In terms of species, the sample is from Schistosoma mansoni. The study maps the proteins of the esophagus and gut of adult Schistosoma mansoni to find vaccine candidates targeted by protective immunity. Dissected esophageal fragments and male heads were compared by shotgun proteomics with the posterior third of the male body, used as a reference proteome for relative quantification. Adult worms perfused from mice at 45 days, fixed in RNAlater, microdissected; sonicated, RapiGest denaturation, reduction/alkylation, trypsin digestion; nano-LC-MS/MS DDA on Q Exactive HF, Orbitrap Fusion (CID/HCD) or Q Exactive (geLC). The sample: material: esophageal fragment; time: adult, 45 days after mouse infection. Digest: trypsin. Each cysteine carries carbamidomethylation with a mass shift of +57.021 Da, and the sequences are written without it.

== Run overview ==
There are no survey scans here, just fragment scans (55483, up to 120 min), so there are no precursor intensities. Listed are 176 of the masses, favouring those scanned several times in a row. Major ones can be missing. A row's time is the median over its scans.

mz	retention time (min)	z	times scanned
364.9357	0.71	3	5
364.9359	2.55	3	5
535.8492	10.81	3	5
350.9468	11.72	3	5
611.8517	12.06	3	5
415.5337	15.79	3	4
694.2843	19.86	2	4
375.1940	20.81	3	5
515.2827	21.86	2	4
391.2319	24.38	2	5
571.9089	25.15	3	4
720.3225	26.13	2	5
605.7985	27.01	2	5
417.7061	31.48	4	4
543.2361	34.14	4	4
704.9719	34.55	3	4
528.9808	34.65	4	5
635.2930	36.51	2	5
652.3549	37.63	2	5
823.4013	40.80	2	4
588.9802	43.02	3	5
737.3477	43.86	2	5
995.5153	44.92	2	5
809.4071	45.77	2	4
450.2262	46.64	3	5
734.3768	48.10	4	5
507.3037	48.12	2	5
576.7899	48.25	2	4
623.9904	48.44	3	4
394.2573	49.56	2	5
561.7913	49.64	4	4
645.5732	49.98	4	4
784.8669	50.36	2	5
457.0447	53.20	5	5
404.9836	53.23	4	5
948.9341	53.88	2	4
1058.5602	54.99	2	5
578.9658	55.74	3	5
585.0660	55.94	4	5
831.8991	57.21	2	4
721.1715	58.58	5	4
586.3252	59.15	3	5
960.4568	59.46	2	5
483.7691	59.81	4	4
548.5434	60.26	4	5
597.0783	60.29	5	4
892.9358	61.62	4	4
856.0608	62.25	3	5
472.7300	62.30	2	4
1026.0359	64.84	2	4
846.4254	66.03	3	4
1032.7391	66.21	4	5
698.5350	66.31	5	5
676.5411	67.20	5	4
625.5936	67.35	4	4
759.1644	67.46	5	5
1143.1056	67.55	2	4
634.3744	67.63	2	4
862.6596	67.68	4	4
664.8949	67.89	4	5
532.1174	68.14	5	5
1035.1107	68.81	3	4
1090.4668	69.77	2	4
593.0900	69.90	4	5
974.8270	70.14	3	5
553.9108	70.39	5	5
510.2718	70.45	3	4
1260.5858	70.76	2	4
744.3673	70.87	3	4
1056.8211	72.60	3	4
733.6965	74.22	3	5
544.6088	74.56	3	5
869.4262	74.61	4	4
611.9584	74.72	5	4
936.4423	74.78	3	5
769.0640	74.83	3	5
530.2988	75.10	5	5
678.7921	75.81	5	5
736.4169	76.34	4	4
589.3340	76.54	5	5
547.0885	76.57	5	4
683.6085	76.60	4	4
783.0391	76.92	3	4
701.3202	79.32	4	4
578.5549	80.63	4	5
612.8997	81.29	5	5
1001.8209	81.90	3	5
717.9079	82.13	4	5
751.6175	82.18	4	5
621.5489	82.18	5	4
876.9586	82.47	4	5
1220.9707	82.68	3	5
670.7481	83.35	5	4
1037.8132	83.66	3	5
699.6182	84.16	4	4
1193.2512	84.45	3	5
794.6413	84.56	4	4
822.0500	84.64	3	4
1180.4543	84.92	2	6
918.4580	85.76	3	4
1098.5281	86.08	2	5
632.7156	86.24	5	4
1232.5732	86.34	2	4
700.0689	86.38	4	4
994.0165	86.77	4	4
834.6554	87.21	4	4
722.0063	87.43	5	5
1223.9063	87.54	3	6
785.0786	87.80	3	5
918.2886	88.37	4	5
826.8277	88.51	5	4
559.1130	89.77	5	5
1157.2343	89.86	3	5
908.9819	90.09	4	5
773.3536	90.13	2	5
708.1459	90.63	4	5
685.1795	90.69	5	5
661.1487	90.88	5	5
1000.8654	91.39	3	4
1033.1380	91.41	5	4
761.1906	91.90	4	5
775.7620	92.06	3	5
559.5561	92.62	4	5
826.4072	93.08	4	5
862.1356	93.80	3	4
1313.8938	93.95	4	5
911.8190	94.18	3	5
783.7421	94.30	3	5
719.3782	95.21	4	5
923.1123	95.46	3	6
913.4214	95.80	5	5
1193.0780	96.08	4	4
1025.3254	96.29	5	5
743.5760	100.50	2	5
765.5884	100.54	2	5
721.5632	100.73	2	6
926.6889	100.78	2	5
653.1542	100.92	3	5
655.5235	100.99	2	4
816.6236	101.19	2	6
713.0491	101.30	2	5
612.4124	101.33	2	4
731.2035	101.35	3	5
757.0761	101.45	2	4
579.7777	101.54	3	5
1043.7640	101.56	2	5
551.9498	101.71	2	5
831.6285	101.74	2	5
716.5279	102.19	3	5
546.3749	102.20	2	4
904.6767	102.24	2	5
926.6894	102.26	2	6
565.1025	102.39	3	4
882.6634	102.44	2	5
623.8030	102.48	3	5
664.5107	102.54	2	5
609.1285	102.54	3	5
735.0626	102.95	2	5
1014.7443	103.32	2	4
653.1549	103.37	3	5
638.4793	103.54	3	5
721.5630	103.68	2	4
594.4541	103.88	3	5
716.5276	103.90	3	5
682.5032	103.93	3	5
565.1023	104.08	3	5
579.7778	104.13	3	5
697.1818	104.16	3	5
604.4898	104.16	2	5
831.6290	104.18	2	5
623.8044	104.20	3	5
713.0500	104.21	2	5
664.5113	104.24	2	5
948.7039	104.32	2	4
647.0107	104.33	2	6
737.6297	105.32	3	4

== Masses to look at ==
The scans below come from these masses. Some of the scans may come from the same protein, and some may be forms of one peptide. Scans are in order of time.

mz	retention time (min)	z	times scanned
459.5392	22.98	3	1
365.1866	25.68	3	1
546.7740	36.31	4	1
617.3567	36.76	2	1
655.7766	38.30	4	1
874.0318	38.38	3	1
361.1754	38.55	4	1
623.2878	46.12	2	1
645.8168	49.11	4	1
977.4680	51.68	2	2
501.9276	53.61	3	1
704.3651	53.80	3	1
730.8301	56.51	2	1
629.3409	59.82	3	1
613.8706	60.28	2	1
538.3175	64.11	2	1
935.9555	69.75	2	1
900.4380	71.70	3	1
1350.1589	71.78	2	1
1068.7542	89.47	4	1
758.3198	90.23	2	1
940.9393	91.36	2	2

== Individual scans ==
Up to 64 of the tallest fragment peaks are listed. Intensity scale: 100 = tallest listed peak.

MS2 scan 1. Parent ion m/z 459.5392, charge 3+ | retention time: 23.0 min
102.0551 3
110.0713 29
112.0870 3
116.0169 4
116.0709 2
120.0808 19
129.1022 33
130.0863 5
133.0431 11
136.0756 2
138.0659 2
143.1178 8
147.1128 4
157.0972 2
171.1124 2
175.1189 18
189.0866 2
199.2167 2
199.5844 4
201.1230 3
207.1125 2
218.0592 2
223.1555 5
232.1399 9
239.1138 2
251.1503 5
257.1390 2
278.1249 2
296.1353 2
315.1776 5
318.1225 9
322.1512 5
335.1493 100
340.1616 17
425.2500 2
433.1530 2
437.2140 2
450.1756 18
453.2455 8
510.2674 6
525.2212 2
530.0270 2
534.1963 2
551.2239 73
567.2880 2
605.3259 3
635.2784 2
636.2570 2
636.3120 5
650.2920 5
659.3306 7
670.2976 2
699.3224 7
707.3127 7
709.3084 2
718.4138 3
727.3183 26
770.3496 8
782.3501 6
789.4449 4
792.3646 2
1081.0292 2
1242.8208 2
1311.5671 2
Likeliest peptide: TTHIGCGVTDCR
Match probability: 0.99
Alternatives: nothing close
Source protein: Venom allergen-like protein 12 (Q1WIQ4)
Peak identities: 175.1189 -> y_1, 335.1493 -> y_2, 450.1756 -> y_3, 551.2239 -> y_4, 650.2920 -> y_5, 707.3127 -> y_6, 340.1616 -> b_3, 453.2455 -> b_4, 510.2674 -> b_5, 670.2976 -> b_6, 727.3183 -> b_7, 318.1225 -> y_2-NH3, 433.1530 -> y_3-NH3, 534.1963 -> y_4-NH3, 322.1512 -> b_3-H2O, 709.3084 -> b_7-H2O, 425.2500 -> a_4, 699.3224 -> a_7, 129.1022 -> int. GV-CO, 143.1178 -> int. IG-CO, 157.0972 -> int. GV, 171.1124 -> int. IG, 201.1230 -> int. VT, 218.0592 -> int. GC, 223.1555 -> int. HI-CO, 239.1138 -> int. TH, 251.1503 -> int. HI, 110.0713 -> imm(H), 112.0870 -> imm(R-NH3), 133.0431 -> imm(C(cam))

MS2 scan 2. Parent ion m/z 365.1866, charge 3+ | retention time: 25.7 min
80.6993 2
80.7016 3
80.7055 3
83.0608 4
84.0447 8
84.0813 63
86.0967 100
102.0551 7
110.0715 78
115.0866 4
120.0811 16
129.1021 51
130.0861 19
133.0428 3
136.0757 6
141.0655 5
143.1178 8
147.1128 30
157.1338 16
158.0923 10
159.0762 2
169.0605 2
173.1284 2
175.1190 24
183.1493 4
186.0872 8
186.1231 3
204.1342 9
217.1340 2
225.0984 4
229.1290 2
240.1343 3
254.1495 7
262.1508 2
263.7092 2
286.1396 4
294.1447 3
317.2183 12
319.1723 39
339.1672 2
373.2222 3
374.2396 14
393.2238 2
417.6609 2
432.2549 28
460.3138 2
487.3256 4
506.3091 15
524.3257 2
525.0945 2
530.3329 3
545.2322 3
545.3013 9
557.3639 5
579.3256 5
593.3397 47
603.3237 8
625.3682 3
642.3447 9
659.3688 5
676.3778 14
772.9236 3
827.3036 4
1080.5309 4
Likeliest peptide: CEKPFLGSR
Match probability: 0.99
Alternatives: nothing close
Source protein: LIM domain-containing protein (A0A3Q0KRT5)
Peak identities: 175.1190 -> y_1, 262.1508 -> y_2, 319.1723 -> y_3, 432.2549 -> y_4, 579.3256 -> y_5, 676.3778 -> y_6, 158.0923 -> y_1-NH3, 133.0428 -> a_1, 373.2222 -> int. KPF, 84.0447 -> imm(E-H2O), 84.0813 -> imm(K-NH3), 86.0967 -> imm(L/I), 102.0551 -> imm(E), 120.0811 -> imm(F)

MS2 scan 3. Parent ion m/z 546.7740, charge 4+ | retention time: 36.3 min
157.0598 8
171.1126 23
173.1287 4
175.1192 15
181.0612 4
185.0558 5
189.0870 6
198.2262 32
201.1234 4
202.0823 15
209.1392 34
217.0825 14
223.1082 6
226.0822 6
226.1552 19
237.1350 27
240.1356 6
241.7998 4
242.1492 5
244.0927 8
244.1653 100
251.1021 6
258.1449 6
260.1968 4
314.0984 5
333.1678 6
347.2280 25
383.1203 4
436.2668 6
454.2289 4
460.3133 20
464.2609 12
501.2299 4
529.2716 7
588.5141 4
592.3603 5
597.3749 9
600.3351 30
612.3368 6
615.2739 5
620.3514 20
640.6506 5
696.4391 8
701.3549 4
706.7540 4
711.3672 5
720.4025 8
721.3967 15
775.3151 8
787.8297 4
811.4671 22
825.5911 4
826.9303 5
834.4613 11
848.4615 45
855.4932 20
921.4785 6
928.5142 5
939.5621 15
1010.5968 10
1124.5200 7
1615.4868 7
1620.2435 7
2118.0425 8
Likeliest peptide: VASNENVSEDEAKDVHLSLK
Match probability: 0.99
Alternatives: nothing close
Source protein: BRO1 domain-containing protein (G4V6A5)
Peak identities: 260.1968 -> y_2, 347.2280 -> y_3, 460.3133 -> y_4, 597.3749 -> y_5, 696.4391 -> y_6, 811.4671 -> y_7, 939.5621 -> y_8, 1010.5968 -> y_9, 171.1126 -> b_2, 258.1449 -> b_3, 501.2299 -> b_5, 615.2739 -> b_6, 240.1356 -> b_3-H2O
Apparently also in the isolation window: HVNIGVLDPK, 2+, precursor 546.31. Ions: 237.1350 -> b_2, 244.1653 -> y_2, 464.2609 -> b_4, 620.3514 -> b_6, 848.4615 -> b_8, 855.4932 -> y_8

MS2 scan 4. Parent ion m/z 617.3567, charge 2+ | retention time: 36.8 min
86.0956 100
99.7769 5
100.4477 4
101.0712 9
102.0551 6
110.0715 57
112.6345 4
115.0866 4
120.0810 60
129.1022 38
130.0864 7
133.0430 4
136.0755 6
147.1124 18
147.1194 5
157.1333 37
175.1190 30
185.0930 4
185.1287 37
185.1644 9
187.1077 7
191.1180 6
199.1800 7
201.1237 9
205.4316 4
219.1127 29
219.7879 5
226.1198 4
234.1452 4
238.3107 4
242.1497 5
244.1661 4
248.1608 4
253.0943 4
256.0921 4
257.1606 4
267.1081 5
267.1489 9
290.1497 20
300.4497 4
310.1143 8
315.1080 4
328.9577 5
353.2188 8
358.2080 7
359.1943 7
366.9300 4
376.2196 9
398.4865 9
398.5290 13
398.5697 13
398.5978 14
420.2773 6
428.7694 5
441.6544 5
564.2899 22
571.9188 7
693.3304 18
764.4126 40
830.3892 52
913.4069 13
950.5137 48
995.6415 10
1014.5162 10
Likeliest peptide: ALVSVTSTVQTK
Match probability: 0.99
Alternatives: nothing close
Source protein: AP-1 complex subunit gamma (A0A3Q0KJ72)
Peak identities: 147.1124 -> y_1, 248.1608 -> y_2, 376.2196 -> y_3, 764.4126 -> y_7, 950.5137 -> y_9, 185.1287 -> b_2, 129.1022 -> y_1-H2O, 130.0864 -> y_1-NH3, 358.2080 -> y_3-H2O, 359.1943 -> y_3-NH3, 353.2188 -> b_4-H2O, 157.1333 -> a_2, 86.0956 -> imm(L/I), 101.0712 -> imm(Q)

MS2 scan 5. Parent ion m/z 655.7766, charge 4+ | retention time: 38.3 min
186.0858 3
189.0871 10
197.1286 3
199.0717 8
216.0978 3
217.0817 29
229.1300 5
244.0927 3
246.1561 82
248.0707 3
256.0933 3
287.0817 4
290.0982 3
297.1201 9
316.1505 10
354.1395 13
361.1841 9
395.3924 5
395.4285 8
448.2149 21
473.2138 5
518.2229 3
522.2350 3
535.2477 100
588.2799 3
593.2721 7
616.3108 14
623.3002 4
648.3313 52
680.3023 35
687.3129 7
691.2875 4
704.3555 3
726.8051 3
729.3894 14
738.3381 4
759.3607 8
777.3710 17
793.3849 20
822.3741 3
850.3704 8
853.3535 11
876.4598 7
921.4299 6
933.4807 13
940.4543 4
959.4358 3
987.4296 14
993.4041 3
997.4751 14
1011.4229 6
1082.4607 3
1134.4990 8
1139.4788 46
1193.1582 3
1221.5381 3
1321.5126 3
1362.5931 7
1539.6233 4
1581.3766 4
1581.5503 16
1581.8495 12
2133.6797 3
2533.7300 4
Likeliest peptide: SEVYHAYHFSCASCGSELSSDAR
Match probability: 0.99
Alternatives: nothing close
Source protein: LIM domain-containing protein (A0A3Q0KRT5)
Peak identities: 246.1561 -> y_2, 361.1841 -> y_3, 448.2149 -> y_4, 535.2477 -> y_5, 648.3313 -> y_6, 777.3710 -> y_7, 921.4299 -> y_9, 217.0817 -> b_2, 316.1505 -> b_3, 687.3129 -> b_6, 850.3704 -> b_7, 987.4296 -> b_8, 1134.4990 -> b_9, 1221.5381 -> b_10, 691.2875 -> b_11++, 726.8051 -> b_12++, 1539.6233 -> b_13, 229.1300 -> y_2-NH3, 216.0978 -> y_4-NH3++, 518.2229 -> y_5-NH3, 759.3607 -> y_7-H2O, 199.0717 -> b_2-H2O, 189.0871 -> a_2, 822.3741 -> a_7, 959.4358 -> a_8, 248.0707 -> int. SC, 290.0982 -> int. SSD
Apparently also in the isolation window: EGQGFISAAEM[Oxidation]R, 2+, precursor 656.30. Ions: 522.2350 -> y_4, 593.2721 -> y_5, 680.3023 -> y_6, 793.3849 -> y_7, 940.4543 -> y_8, 997.4751 -> y_9

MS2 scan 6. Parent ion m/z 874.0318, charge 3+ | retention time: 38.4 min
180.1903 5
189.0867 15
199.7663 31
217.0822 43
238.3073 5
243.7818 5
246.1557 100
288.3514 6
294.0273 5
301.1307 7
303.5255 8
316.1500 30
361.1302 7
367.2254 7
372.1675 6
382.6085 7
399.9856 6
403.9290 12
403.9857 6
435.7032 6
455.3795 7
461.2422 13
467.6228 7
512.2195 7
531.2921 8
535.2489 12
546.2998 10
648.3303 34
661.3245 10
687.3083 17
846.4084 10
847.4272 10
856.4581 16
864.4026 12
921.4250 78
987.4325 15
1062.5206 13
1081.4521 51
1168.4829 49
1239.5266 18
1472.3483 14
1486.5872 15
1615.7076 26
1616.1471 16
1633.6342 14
The same neutral mass as scan 5, in a different charge state and at about the same time. Recurring here: scan 5's b_2, b_3, b_6, b_8, y_2, y_5, y_6 and y_9.
Likeliest peptide: SEVYHAYHFSCASCGSELSSDAR
Match probability: 0.99
Alternatives: nothing close
Source protein: LIM domain-containing protein (A0A3Q0KRT5)
Peak identities: 246.1557 -> y_2, 535.2489 -> y_5, 648.3303 -> y_6, 864.4026 -> y_8, 921.4250 -> y_9, 1081.4521 -> y_10, 1168.4829 -> y_11, 1239.5266 -> y_12, 1486.5872 -> y_14, 217.0822 -> b_2, 316.1500 -> b_3, 687.3083 -> b_6, 987.4325 -> b_8, 189.0867 -> a_2, 301.1307 -> int. YH, 372.1675 -> int. YHA

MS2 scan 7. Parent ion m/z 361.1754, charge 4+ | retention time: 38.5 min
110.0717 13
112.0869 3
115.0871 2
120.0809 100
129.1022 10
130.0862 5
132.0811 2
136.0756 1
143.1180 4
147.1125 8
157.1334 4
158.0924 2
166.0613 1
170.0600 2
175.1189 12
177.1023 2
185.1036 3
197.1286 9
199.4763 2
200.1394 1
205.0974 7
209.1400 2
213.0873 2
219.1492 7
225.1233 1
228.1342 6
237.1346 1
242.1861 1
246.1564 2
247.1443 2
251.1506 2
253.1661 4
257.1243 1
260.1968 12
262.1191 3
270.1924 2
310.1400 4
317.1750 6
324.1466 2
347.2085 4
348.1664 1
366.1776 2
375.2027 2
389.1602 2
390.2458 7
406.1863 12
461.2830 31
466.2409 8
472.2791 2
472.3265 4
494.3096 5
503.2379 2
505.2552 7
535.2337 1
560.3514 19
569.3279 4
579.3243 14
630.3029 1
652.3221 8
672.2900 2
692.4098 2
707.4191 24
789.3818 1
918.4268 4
Likeliest peptide: TWHVEHFVCAR
Match probability: 0.99
Alternatives: nothing close
Source protein: LIM domain-containing protein (A0A3Q0KRT5)
Peak identities: 175.1189 -> y_1, 246.1564 -> y_2, 406.1863 -> y_3, 505.2552 -> y_4, 652.3221 -> y_5, 789.3818 -> y_6, 918.4268 -> y_7, 158.0924 -> y_1-NH3, 389.1602 -> y_3-NH3, 348.1664 -> int. HVE-H2O, 366.1776 -> int. HVE, 503.2379 -> int. HVEH, 110.0717 -> imm(H), 112.0869 -> imm(R-NH3), 120.0809 -> imm(F)

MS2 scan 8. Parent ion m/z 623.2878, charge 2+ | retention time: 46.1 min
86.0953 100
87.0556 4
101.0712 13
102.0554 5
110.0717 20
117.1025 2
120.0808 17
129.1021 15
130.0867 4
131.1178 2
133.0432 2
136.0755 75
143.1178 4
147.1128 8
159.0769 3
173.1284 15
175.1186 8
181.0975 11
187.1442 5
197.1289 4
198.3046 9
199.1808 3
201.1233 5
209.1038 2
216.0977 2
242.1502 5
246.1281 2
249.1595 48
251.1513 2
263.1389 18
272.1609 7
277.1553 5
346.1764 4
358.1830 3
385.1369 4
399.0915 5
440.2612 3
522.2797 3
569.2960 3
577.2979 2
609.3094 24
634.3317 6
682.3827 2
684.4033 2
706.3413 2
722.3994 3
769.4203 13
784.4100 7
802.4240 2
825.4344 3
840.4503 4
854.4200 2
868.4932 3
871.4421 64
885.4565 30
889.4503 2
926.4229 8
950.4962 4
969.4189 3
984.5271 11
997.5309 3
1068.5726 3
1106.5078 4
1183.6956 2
Likeliest peptide: unassigned

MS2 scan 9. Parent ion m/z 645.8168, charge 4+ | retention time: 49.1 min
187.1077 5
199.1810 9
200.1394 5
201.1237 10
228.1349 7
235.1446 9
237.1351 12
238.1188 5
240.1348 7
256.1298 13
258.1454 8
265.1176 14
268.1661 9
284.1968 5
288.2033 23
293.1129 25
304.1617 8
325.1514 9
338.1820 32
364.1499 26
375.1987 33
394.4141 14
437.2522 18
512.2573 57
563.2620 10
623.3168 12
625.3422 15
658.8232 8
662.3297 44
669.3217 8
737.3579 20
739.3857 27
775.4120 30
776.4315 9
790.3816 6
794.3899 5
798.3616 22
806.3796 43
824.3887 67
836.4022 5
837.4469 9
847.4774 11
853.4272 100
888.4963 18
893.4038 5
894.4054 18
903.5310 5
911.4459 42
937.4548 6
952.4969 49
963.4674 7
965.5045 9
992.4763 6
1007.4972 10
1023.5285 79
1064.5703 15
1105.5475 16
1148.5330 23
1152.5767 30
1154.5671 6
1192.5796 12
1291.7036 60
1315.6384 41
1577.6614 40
Likeliest peptide: TVHVGENSPASSVYEAVNNLHAER
Match probability: 0.99
Alternatives: nothing close
Source protein: Adenosine deaminase (A0A3Q0KEH2)
Peak identities: 304.1617 -> y_2, 375.1987 -> y_3, 512.2573 -> y_4, 625.3422 -> y_5, 739.3857 -> y_6, 853.4272 -> y_7, 952.4969 -> y_8, 1023.5285 -> y_9, 1152.5767 -> y_10, 1315.6384 -> y_11, 201.1237 -> b_2, 338.1820 -> b_3, 437.2522 -> b_4, 623.3168 -> b_6, 737.3579 -> b_7, 824.3887 -> b_8, 992.4763 -> b_10, 836.4022 -> y_7-NH3, 806.3796 -> b_8-H2O, 1148.5330 -> b_12-H2O, 187.1077 -> int. SV, 200.1394 -> int. NL-CO, 228.1349 -> int. NL, 237.1351 -> int. VH, 238.1188 -> int. SPA-H2O, 256.1298 -> int. SPA, 265.1176 -> int. YE-CO, 293.1129 -> int. YE, 364.1499 -> int. YEA

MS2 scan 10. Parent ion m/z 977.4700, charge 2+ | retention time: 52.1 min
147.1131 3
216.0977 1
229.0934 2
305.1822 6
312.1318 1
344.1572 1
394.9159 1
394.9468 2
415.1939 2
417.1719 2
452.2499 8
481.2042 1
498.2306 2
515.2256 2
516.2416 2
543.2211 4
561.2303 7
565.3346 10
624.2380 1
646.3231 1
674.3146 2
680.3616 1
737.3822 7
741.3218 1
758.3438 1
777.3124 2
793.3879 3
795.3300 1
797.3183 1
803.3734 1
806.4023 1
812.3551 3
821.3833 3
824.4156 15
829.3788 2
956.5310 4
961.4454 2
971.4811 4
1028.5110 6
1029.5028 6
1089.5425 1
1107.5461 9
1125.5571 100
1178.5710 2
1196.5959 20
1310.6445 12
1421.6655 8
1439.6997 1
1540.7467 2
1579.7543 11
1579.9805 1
Likeliest peptide: VSNNTQNAPGFSGDLFGTK
Match probability: 0.99
Alternatives: nothing close
Source protein: AP-1 complex subunit gamma (A0A3Q0KJ72)
Peak identities: 147.1131 -> y_1, 305.1822 -> y_3, 452.2499 -> y_4, 565.3346 -> y_5, 680.3616 -> y_6, 737.3822 -> y_7, 824.4156 -> y_8, 971.4811 -> y_9, 1028.5110 -> y_10, 1125.5571 -> y_11, 1196.5959 -> y_12, 1310.6445 -> y_13, 415.1939 -> b_4, 516.2416 -> b_5, 758.3438 -> b_7, 829.3788 -> b_8, 806.4023 -> y_8-H2O, 1107.5461 -> y_11-H2O, 1421.6655 -> y_14-NH3, 498.2306 -> b_5-H2O, 741.3218 -> b_7-NH3, 812.3551 -> b_8-NH3, 216.0977 -> int. NT, 229.0934 -> int. NN, 344.1572 -> int. NTQ, 417.1719 -> int. SNNT, 561.2303 -> int. PGFSGD

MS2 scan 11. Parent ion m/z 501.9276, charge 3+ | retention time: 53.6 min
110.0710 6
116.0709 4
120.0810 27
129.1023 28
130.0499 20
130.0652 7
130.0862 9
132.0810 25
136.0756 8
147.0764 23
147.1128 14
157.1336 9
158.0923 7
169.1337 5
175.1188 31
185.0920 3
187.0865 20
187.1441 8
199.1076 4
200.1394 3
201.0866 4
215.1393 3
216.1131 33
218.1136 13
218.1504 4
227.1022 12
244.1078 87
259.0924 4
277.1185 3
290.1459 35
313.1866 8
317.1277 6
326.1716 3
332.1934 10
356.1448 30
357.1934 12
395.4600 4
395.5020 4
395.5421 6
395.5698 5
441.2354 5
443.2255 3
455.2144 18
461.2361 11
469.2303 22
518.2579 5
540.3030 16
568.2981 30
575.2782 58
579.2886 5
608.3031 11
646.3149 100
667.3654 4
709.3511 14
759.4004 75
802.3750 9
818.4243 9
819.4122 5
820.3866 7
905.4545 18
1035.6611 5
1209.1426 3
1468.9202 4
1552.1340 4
Likeliest peptide: VPEEIVQTFENAK
Match probability: 0.99
Alternatives: nothing close
Source protein: Adenosine deaminase (A0A3Q0KEH2)
Peak identities: 147.1128 -> y_1, 218.1504 -> y_2, 332.1934 -> y_3, 461.2361 -> y_4, 608.3031 -> y_5, 709.3511 -> y_6, 326.1716 -> b_3, 455.2144 -> b_4, 568.2981 -> b_5, 667.3654 -> b_6, 129.1023 -> y_1-H2O, 130.0862 -> y_1-NH3, 200.1394 -> y_2-H2O, 443.2255 -> y_4-H2O, 820.3866 -> y_7-NH3, 169.1337 -> a_2, 540.3030 -> a_5, 120.0810 -> imm(F)
Apparently also in the isolation window: GWLAGLDDR, 2+, precursor 501.75. Ions: 175.1188 -> y_1, 244.1078 -> b_2, 290.1459 -> y_2, 357.1934 -> b_3, 518.2579 -> y_4, 575.2782 -> y_5, 646.3149 -> y_6, 759.4004 -> y_7

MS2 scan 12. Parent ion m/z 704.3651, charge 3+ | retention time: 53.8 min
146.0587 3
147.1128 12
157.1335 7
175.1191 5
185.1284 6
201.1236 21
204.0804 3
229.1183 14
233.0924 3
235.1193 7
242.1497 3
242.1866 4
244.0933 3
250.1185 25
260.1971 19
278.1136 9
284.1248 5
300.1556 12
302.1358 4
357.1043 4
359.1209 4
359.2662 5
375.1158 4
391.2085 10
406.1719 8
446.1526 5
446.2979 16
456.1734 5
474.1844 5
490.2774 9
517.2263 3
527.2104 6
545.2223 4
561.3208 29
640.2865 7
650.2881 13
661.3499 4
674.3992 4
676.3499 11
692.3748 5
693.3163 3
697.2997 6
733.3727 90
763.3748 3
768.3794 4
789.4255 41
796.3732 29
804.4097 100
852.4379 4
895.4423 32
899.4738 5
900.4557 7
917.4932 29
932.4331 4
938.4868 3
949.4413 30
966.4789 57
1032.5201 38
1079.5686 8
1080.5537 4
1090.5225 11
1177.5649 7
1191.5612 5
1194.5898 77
Likeliest peptide: NYQPHGVVAIDIAGDDSVLK
Match probability: 0.99
Alternatives: nothing close
Source protein: Adenosine deaminase (A0A3Q0KEH2)
Peak identities: 147.1128 -> y_1, 260.1971 -> y_2, 359.2662 -> y_3, 446.2979 -> y_4, 561.3208 -> y_5, 676.3499 -> y_6, 733.3727 -> y_7, 804.4097 -> y_8, 917.4932 -> y_9, 1032.5201 -> y_10, 278.1136 -> b_2, 406.1719 -> b_3, 640.2865 -> b_5, 697.2997 -> b_6, 796.3732 -> b_7, 895.4423 -> b_8, 966.4789 -> b_9, 1079.5686 -> b_10, 1194.5898 -> b_11, 242.1866 -> y_2-H2O, 1177.5649 -> b_11-NH3, 250.1185 -> a_2, 768.3794 -> a_7, 938.4868 -> a_9, 157.1335 -> int. AI-CO, 185.1284 -> int. AI, 201.1236 -> int. ID-CO, 229.1183 -> int. ID, 235.1193 -> int. PH, 242.1497 -> int. IAG, 244.0933 -> int. AGD, 284.1248 -> int. DSV-H2O, 300.1556 -> int. AID, 302.1358 -> int. DSV, 359.1209 -> int. AGDD, 375.1158 -> int. GDDS, 391.2085 -> int. PHGV, 490.2774 -> int. PHGVV

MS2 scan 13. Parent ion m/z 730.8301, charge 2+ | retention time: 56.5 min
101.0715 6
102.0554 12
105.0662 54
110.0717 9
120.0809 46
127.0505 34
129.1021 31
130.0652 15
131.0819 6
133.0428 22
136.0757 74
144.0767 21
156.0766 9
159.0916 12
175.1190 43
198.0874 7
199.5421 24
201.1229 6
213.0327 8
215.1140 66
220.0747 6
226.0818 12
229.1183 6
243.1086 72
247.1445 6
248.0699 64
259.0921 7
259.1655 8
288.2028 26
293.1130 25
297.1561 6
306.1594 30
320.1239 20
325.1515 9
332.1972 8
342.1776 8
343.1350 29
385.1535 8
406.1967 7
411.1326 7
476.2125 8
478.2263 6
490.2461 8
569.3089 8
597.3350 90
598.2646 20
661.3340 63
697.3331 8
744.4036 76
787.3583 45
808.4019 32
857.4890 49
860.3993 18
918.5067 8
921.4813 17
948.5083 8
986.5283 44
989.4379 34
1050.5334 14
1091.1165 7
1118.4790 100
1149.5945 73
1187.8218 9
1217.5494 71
Likeliest peptide: SCYELFPM[Oxidation]ELR
Match probability: 0.99
Alternatives: nothing close
Source protein: LIM domain-containing protein (A0A3Q0KRT5)
Peak identities: 175.1190 -> y_1, 288.2028 -> y_2, 661.3340 -> y_5, 808.4019 -> y_6, 921.4813 -> y_7, 1050.5334 -> y_8, 248.0699 -> b_2, 411.1326 -> b_3, 597.3350 -> y_5-CH4SO, 744.4036 -> y_6-CH4SO, 857.4890 -> y_7-CH4SO, 986.5283 -> y_8-CH4SO, 1149.5945 -> y_9-CH4SO, 220.0747 -> a_2, 406.1967 -> int. YEL, 102.0554 -> imm(E), 120.0809 -> imm(F), 133.0428 -> imm(C(cam)), 136.0757 -> imm(Y)

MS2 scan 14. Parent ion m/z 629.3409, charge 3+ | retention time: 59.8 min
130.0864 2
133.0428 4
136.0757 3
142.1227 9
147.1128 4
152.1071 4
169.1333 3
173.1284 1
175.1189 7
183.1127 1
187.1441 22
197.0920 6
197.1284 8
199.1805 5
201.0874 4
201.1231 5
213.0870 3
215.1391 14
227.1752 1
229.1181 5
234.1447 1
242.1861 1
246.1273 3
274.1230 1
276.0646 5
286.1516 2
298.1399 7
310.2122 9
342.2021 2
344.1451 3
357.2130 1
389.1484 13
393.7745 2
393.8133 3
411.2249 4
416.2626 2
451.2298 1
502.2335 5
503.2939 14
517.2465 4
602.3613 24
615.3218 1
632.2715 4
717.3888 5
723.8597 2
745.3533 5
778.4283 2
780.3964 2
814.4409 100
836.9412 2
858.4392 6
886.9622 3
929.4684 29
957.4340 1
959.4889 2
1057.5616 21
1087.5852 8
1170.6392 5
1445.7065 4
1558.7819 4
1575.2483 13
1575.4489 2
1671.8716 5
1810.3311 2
Likeliest peptide: LTILDCLKDPDVSIQR
Match probability: 0.99
Alternatives: nothing close
Source protein: AP-1 complex subunit gamma (A0A3Q0KJ72)
Peak identities: 175.1189 -> y_1, 416.2626 -> y_3, 503.2939 -> y_4, 602.3613 -> y_5, 717.3888 -> y_6, 814.4409 -> y_7, 929.4684 -> y_8, 1057.5616 -> y_9, 1170.6392 -> y_10, 1445.7065 -> y_12, 1558.7819 -> y_13, 1671.8716 -> y_14, 886.9622 -> y_15++, 215.1391 -> b_2, 286.1516 -> y_2-NH3, 197.1284 -> b_2-H2O, 310.2122 -> b_3-H2O, 187.1441 -> a_2, 173.1284 -> int. SI-CO, 183.1127 -> int. SI-H2O, 199.1805 -> int. IL-CO, 201.1231 -> int. SI, 213.0870 -> int. DP, 227.1752 -> int. IL, 229.1181 -> int. LD, 242.1861 -> int. LK, 246.1273 -> int. CL-CO, 274.1230 -> int. CL, 276.0646 -> int. DC, 342.2021 -> int. ILD, 357.2130 -> int. LKD, 389.1484 -> int. LDC, 502.2335 -> int. ILDC, 517.2465 -> int. DCLK, 133.0428 -> imm(C(cam))

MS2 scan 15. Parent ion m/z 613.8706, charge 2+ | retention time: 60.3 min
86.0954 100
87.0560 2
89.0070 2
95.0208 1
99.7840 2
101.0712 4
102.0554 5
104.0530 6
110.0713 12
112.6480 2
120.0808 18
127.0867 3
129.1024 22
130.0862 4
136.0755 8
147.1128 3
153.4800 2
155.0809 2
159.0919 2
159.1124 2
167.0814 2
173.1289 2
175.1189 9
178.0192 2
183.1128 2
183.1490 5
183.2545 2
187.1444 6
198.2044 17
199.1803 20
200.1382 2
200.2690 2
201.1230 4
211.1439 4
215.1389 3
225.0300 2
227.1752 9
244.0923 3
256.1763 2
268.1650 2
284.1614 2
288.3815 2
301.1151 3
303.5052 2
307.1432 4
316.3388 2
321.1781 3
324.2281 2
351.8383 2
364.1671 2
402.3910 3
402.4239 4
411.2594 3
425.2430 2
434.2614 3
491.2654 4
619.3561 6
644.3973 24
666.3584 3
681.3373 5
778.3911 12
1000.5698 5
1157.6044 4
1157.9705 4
Likeliest peptide: LLENLPILSSK
Match probability: 0.98
Alternatives: nothing close
Source protein: Ras-GEF domain-containing protein (A0A3Q0KQN9)
Peak identities: 147.1128 -> y_1, 321.1781 -> y_3, 434.2614 -> y_4, 644.3973 -> y_6, 1000.5698 -> y_9, 227.1752 -> b_2, 129.1024 -> y_1-H2O, 130.0862 -> y_1-NH3, 199.1803 -> a_2, 173.1289 -> int. LS-CO, 183.1128 -> int. LS-H2O, 183.1490 -> int. LP-CO, 201.1230 -> int. LS, 211.1439 -> int. LP, 244.0923 -> int. EN, 324.2281 -> int. LPI, 411.2594 -> int. PILS, 86.0954 -> imm(L/I), 87.0560 -> imm(N), 102.0554 -> imm(E)

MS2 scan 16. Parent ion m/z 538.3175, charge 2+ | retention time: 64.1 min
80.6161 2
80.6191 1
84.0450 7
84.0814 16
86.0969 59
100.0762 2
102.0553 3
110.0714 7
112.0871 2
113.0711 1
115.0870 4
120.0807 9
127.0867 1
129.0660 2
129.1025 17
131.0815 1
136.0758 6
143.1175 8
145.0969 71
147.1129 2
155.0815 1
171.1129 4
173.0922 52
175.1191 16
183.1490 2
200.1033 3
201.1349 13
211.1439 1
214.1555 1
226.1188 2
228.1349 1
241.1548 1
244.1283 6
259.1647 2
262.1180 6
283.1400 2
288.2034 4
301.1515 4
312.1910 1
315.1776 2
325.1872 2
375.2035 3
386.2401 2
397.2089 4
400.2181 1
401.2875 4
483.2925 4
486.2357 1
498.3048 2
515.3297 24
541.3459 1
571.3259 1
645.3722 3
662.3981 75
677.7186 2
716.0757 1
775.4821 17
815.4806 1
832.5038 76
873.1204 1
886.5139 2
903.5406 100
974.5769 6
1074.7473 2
Likeliest peptide: TAAGLFNLLR
Match probability: 0.99
Alternatives: nothing close
Source protein: BRO1 domain-containing protein (G4V6A5)
Peak identities: 175.1191 -> y_1, 288.2034 -> y_2, 401.2875 -> y_3, 515.3297 -> y_4, 662.3981 -> y_5, 775.4821 -> y_6, 832.5038 -> y_7, 903.5406 -> y_8, 974.5769 -> y_9, 173.0922 -> b_2, 244.1283 -> b_3, 301.1515 -> b_4, 498.3048 -> y_4-NH3, 645.3722 -> y_5-NH3, 815.4806 -> y_7-NH3, 886.5139 -> y_8-NH3, 155.0815 -> b_2-H2O, 226.1188 -> b_3-H2O, 283.1400 -> b_4-H2O, 145.0969 -> a_2, 129.0660 -> int. AG, 143.1175 -> int. GL-CO, 171.1129 -> int. GL, 200.1033 -> int. AAG, 228.1349 -> int. NL, 262.1180 -> int. FN, 375.2035 -> int. LFN, 86.0969 -> imm(L/I), 112.0871 -> imm(R-NH3), 120.0807 -> imm(F)

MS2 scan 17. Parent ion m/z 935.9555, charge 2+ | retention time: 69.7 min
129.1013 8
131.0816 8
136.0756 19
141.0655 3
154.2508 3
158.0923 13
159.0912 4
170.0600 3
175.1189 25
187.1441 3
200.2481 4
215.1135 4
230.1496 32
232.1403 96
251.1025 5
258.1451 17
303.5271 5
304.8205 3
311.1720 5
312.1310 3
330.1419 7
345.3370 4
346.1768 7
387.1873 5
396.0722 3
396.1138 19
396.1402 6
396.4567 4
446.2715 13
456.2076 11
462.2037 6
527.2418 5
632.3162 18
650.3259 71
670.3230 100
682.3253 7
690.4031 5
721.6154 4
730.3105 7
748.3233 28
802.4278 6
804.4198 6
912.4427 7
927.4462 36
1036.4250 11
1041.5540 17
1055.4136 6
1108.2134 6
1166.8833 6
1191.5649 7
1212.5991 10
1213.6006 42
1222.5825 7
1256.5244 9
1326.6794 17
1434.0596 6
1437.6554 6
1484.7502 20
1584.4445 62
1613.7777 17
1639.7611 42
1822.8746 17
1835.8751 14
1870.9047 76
Likeliest peptide: no peptide assigned

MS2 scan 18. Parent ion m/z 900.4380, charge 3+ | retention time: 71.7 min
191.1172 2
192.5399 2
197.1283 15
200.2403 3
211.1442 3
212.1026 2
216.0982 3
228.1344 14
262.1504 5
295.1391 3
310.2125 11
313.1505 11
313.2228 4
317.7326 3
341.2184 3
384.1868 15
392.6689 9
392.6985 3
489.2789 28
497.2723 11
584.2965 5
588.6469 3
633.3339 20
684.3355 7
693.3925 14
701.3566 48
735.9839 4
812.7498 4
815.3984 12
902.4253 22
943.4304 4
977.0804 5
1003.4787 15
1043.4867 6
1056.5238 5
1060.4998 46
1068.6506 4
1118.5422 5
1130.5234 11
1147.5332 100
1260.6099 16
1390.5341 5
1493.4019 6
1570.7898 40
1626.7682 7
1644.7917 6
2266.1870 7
Likeliest peptide: GGLLDCMPVLPTNALSGTSNPDNLSR
Match probability: 0.90
Alternatives: nothing close
Source protein: AP-1 complex subunit gamma (A0A3Q0KJ72)
Peak identities: 262.1504 -> y_2, 489.2789 -> y_4, 701.3566 -> y_6, 815.3984 -> y_7, 902.4253 -> y_8, 1003.4787 -> y_9, 1060.4998 -> y_10, 1147.5332 -> y_11, 1260.6099 -> y_12, 228.1344 -> b_3, 341.2184 -> b_4, 943.4304 -> b_9, 1056.5238 -> b_10, 684.3355 -> y_6-NH3, 1626.7682 -> y_16-NH3, 313.2228 -> a_4, 197.1283 -> int. PV, 211.1442 -> int. LP, 212.1026 -> int. NP, 216.0982 -> int. TN, 295.1391 -> int. PTN-H2O, 310.2125 -> int. PVL, 313.1505 -> int. PTN, 384.1868 -> int. PTNA, 497.2723 -> int. PTNAL

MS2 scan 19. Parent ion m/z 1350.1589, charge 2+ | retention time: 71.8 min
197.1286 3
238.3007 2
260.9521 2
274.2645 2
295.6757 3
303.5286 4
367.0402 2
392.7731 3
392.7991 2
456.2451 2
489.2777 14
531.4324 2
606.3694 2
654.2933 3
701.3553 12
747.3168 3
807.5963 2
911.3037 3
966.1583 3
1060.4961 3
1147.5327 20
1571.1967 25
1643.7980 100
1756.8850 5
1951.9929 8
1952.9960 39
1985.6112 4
Same neutral mass as scan 18, at another charge and at about the same time. Recurring here: scan 18's y_4, y_6, y_10 and y_11.
Likeliest peptide: GGLLDCMPVLPTNALSGTSNPDNLSR
Match probability: 0.90
Alternatives: nothing close
Source protein: AP-1 complex subunit gamma (A0A3Q0KJ72)
Peak identities: 489.2777 -> y_4, 701.3553 -> y_6, 1060.4961 -> y_10, 1147.5327 -> y_11, 1643.7980 -> y_16, 1756.8850 -> y_17, 1952.9960 -> y_19, 456.2451 -> b_5, 747.3168 -> b_7, 197.1286 -> int. PV

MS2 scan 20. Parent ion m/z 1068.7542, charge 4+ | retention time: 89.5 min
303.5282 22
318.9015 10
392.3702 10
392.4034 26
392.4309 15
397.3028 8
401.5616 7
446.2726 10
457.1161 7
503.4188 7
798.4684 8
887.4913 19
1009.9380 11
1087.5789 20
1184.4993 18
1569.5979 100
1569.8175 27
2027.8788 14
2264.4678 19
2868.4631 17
Likeliest peptide: YMHEFTEFVPNSDMDPNILDAYINQSLAEAQEITVAR
Match probability: 0.60
Alternatives: other (confidence 0.40)
Source protein: BRO1 domain-containing protein (G4V6A5), if the peptide is right
Peak identities: 446.2726 -> y_4, 887.4913 -> y_8, 1087.5789 -> y_10, 1184.4993 -> b_9

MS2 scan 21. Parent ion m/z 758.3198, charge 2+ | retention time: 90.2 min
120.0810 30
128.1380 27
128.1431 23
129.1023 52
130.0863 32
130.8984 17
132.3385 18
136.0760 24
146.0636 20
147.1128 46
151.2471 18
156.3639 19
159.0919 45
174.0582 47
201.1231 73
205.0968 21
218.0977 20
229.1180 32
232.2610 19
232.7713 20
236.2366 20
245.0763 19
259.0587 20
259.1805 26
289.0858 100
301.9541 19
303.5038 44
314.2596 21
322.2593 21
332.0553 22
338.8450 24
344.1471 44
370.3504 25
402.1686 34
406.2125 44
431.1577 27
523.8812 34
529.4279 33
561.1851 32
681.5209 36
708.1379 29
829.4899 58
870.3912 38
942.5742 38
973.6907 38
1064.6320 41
Likeliest peptide: [Acetyl]-MDLDEWMFCVK
Match probability: 0.99
Alternatives: nothing close
Source protein: Serine/threonine-protein phosphatase (G4VCC1)
Peak identities: 147.1128 -> y_1, 406.2125 -> y_3, 870.3912 -> y_6, 174.0582 -> b_1, 289.0858 -> b_2, 402.1686 -> b_3, 129.1023 -> y_1-H2O, 130.0863 -> y_1-NH3, 146.0636 -> a_1, 344.1471 -> int. DLD, 431.1577 -> int. DEW, 120.0810 -> imm(F), 159.0919 -> imm(W)

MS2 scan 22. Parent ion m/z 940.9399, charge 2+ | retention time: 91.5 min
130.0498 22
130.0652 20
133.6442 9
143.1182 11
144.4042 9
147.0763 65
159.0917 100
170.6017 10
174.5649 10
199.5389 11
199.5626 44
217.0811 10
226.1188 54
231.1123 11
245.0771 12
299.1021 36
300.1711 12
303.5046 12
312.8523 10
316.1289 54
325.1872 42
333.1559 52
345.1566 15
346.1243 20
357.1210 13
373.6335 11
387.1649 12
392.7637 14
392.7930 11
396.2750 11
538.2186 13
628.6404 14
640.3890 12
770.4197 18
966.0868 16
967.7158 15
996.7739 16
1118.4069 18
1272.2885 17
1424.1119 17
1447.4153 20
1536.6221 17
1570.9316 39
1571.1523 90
Likeliest peptide: TDEFQLDDFPQVLWQ
Match probability: 0.90
Alternatives: nothing close
Source protein: AP-1 complex subunit gamma (A0A3Q0KJ72)
Peak identities: 147.0763 -> y_1, 333.1559 -> y_2, 770.4197 -> y_6, 217.0811 -> b_2, 346.1243 -> b_3, 130.0498 -> y_1-NH3, 316.1289 -> y_2-NH3, 325.1872 -> int. PQV, 159.0917 -> imm(W)

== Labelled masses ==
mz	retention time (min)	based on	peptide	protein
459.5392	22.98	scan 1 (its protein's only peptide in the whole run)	TTHIGCGVTDCR	Venom allergen-like protein 12 (Q1WIQ4) (rests on one peptide)
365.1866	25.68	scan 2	CEKPFLGSR	LIM domain-containing protein (A0A3Q0KRT5)
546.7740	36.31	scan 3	VASNENVSEDEAKDVHLSLK	BRO1 domain-containing protein (G4V6A5)
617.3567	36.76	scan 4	ALVSVTSTVQTK	AP-1 complex subunit gamma (A0A3Q0KJ72)
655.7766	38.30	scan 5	SEVYHAYHFSCASCGSELSSDAR	LIM domain-containing protein (A0A3Q0KRT5)
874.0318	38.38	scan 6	SEVYHAYHFSCASCGSELSSDAR	LIM domain-containing protein (A0A3Q0KRT5)
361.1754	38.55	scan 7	TWHVEHFVCAR	LIM domain-containing protein (A0A3Q0KRT5)
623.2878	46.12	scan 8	unknown	-
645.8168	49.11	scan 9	TVHVGENSPASSVYEAVNNLHAER	Adenosine deaminase (A0A3Q0KEH2)
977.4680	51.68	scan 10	VSNNTQNAPGFSGDLFGTK	AP-1 complex subunit gamma (A0A3Q0KJ72)
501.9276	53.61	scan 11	VPEEIVQTFENAK	Adenosine deaminase (A0A3Q0KEH2)
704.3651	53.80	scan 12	NYQPHGVVAIDIAGDDSVLK	Adenosine deaminase (A0A3Q0KEH2)
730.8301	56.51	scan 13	SCYELFPM[Oxidation]ELR	LIM domain-containing protein (A0A3Q0KRT5)
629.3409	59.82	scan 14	LTILDCLKDPDVSIQR	AP-1 complex subunit gamma (A0A3Q0KJ72)
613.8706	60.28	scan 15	LLENLPILSSK	Ras-GEF domain-containing protein (A0A3Q0KQN9)
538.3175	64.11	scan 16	TAAGLFNLLR	BRO1 domain-containing protein (G4V6A5)
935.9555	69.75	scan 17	unknown	-
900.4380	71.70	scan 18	GGLLDCMPVLPTNALSGTSNPDNLSR	AP-1 complex subunit gamma (A0A3Q0KJ72)
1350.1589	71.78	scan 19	GGLLDCMPVLPTNALSGTSNPDNLSR	AP-1 complex subunit gamma (A0A3Q0KJ72)
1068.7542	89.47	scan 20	YMHEFTEFVPNSDMDPNILDAYINQSLAEAQEITVAR (uncertain)	BRO1 domain-containing protein (G4V6A5), if the peptide is right
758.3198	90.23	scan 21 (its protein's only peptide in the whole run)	[Acetyl]-MDLDEWMFCVK	Serine/threonine-protein phosphatase (G4VCC1) (rests on one peptide)
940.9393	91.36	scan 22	TDEFQLDDFPQVLWQ	AP-1 complex subunit gamma (A0A3Q0KJ72)

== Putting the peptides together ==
- Scans 2, 5, 6, 7 and 13: 4 peptides of LIM domain-containing protein (A0A3Q0KRT5). These scans cover residues 182-204, 242-261 and 333-343 of its 354 residues.
- Scans 3 and 16: 2 peptides of BRO1 domain-containing protein (G4V6A5). These scans cover residues 130-159 of its 426 residues. Scan 20 may belong here too.
- Scans 4, 10, 14, 18, 19 and 22: 5 peptides of AP-1 complex subunit gamma (A0A3Q0KJ72). These scans cover residues 349-364, 513-524, 580-605, 681-699 and 843-857 of its 857 residues.
- Scans 9, 11 and 12: 3 peptides of Adenosine deaminase (A0A3Q0KEH2). These scans cover residues 158-177, 181-193 and 200-223 of its 348 residues.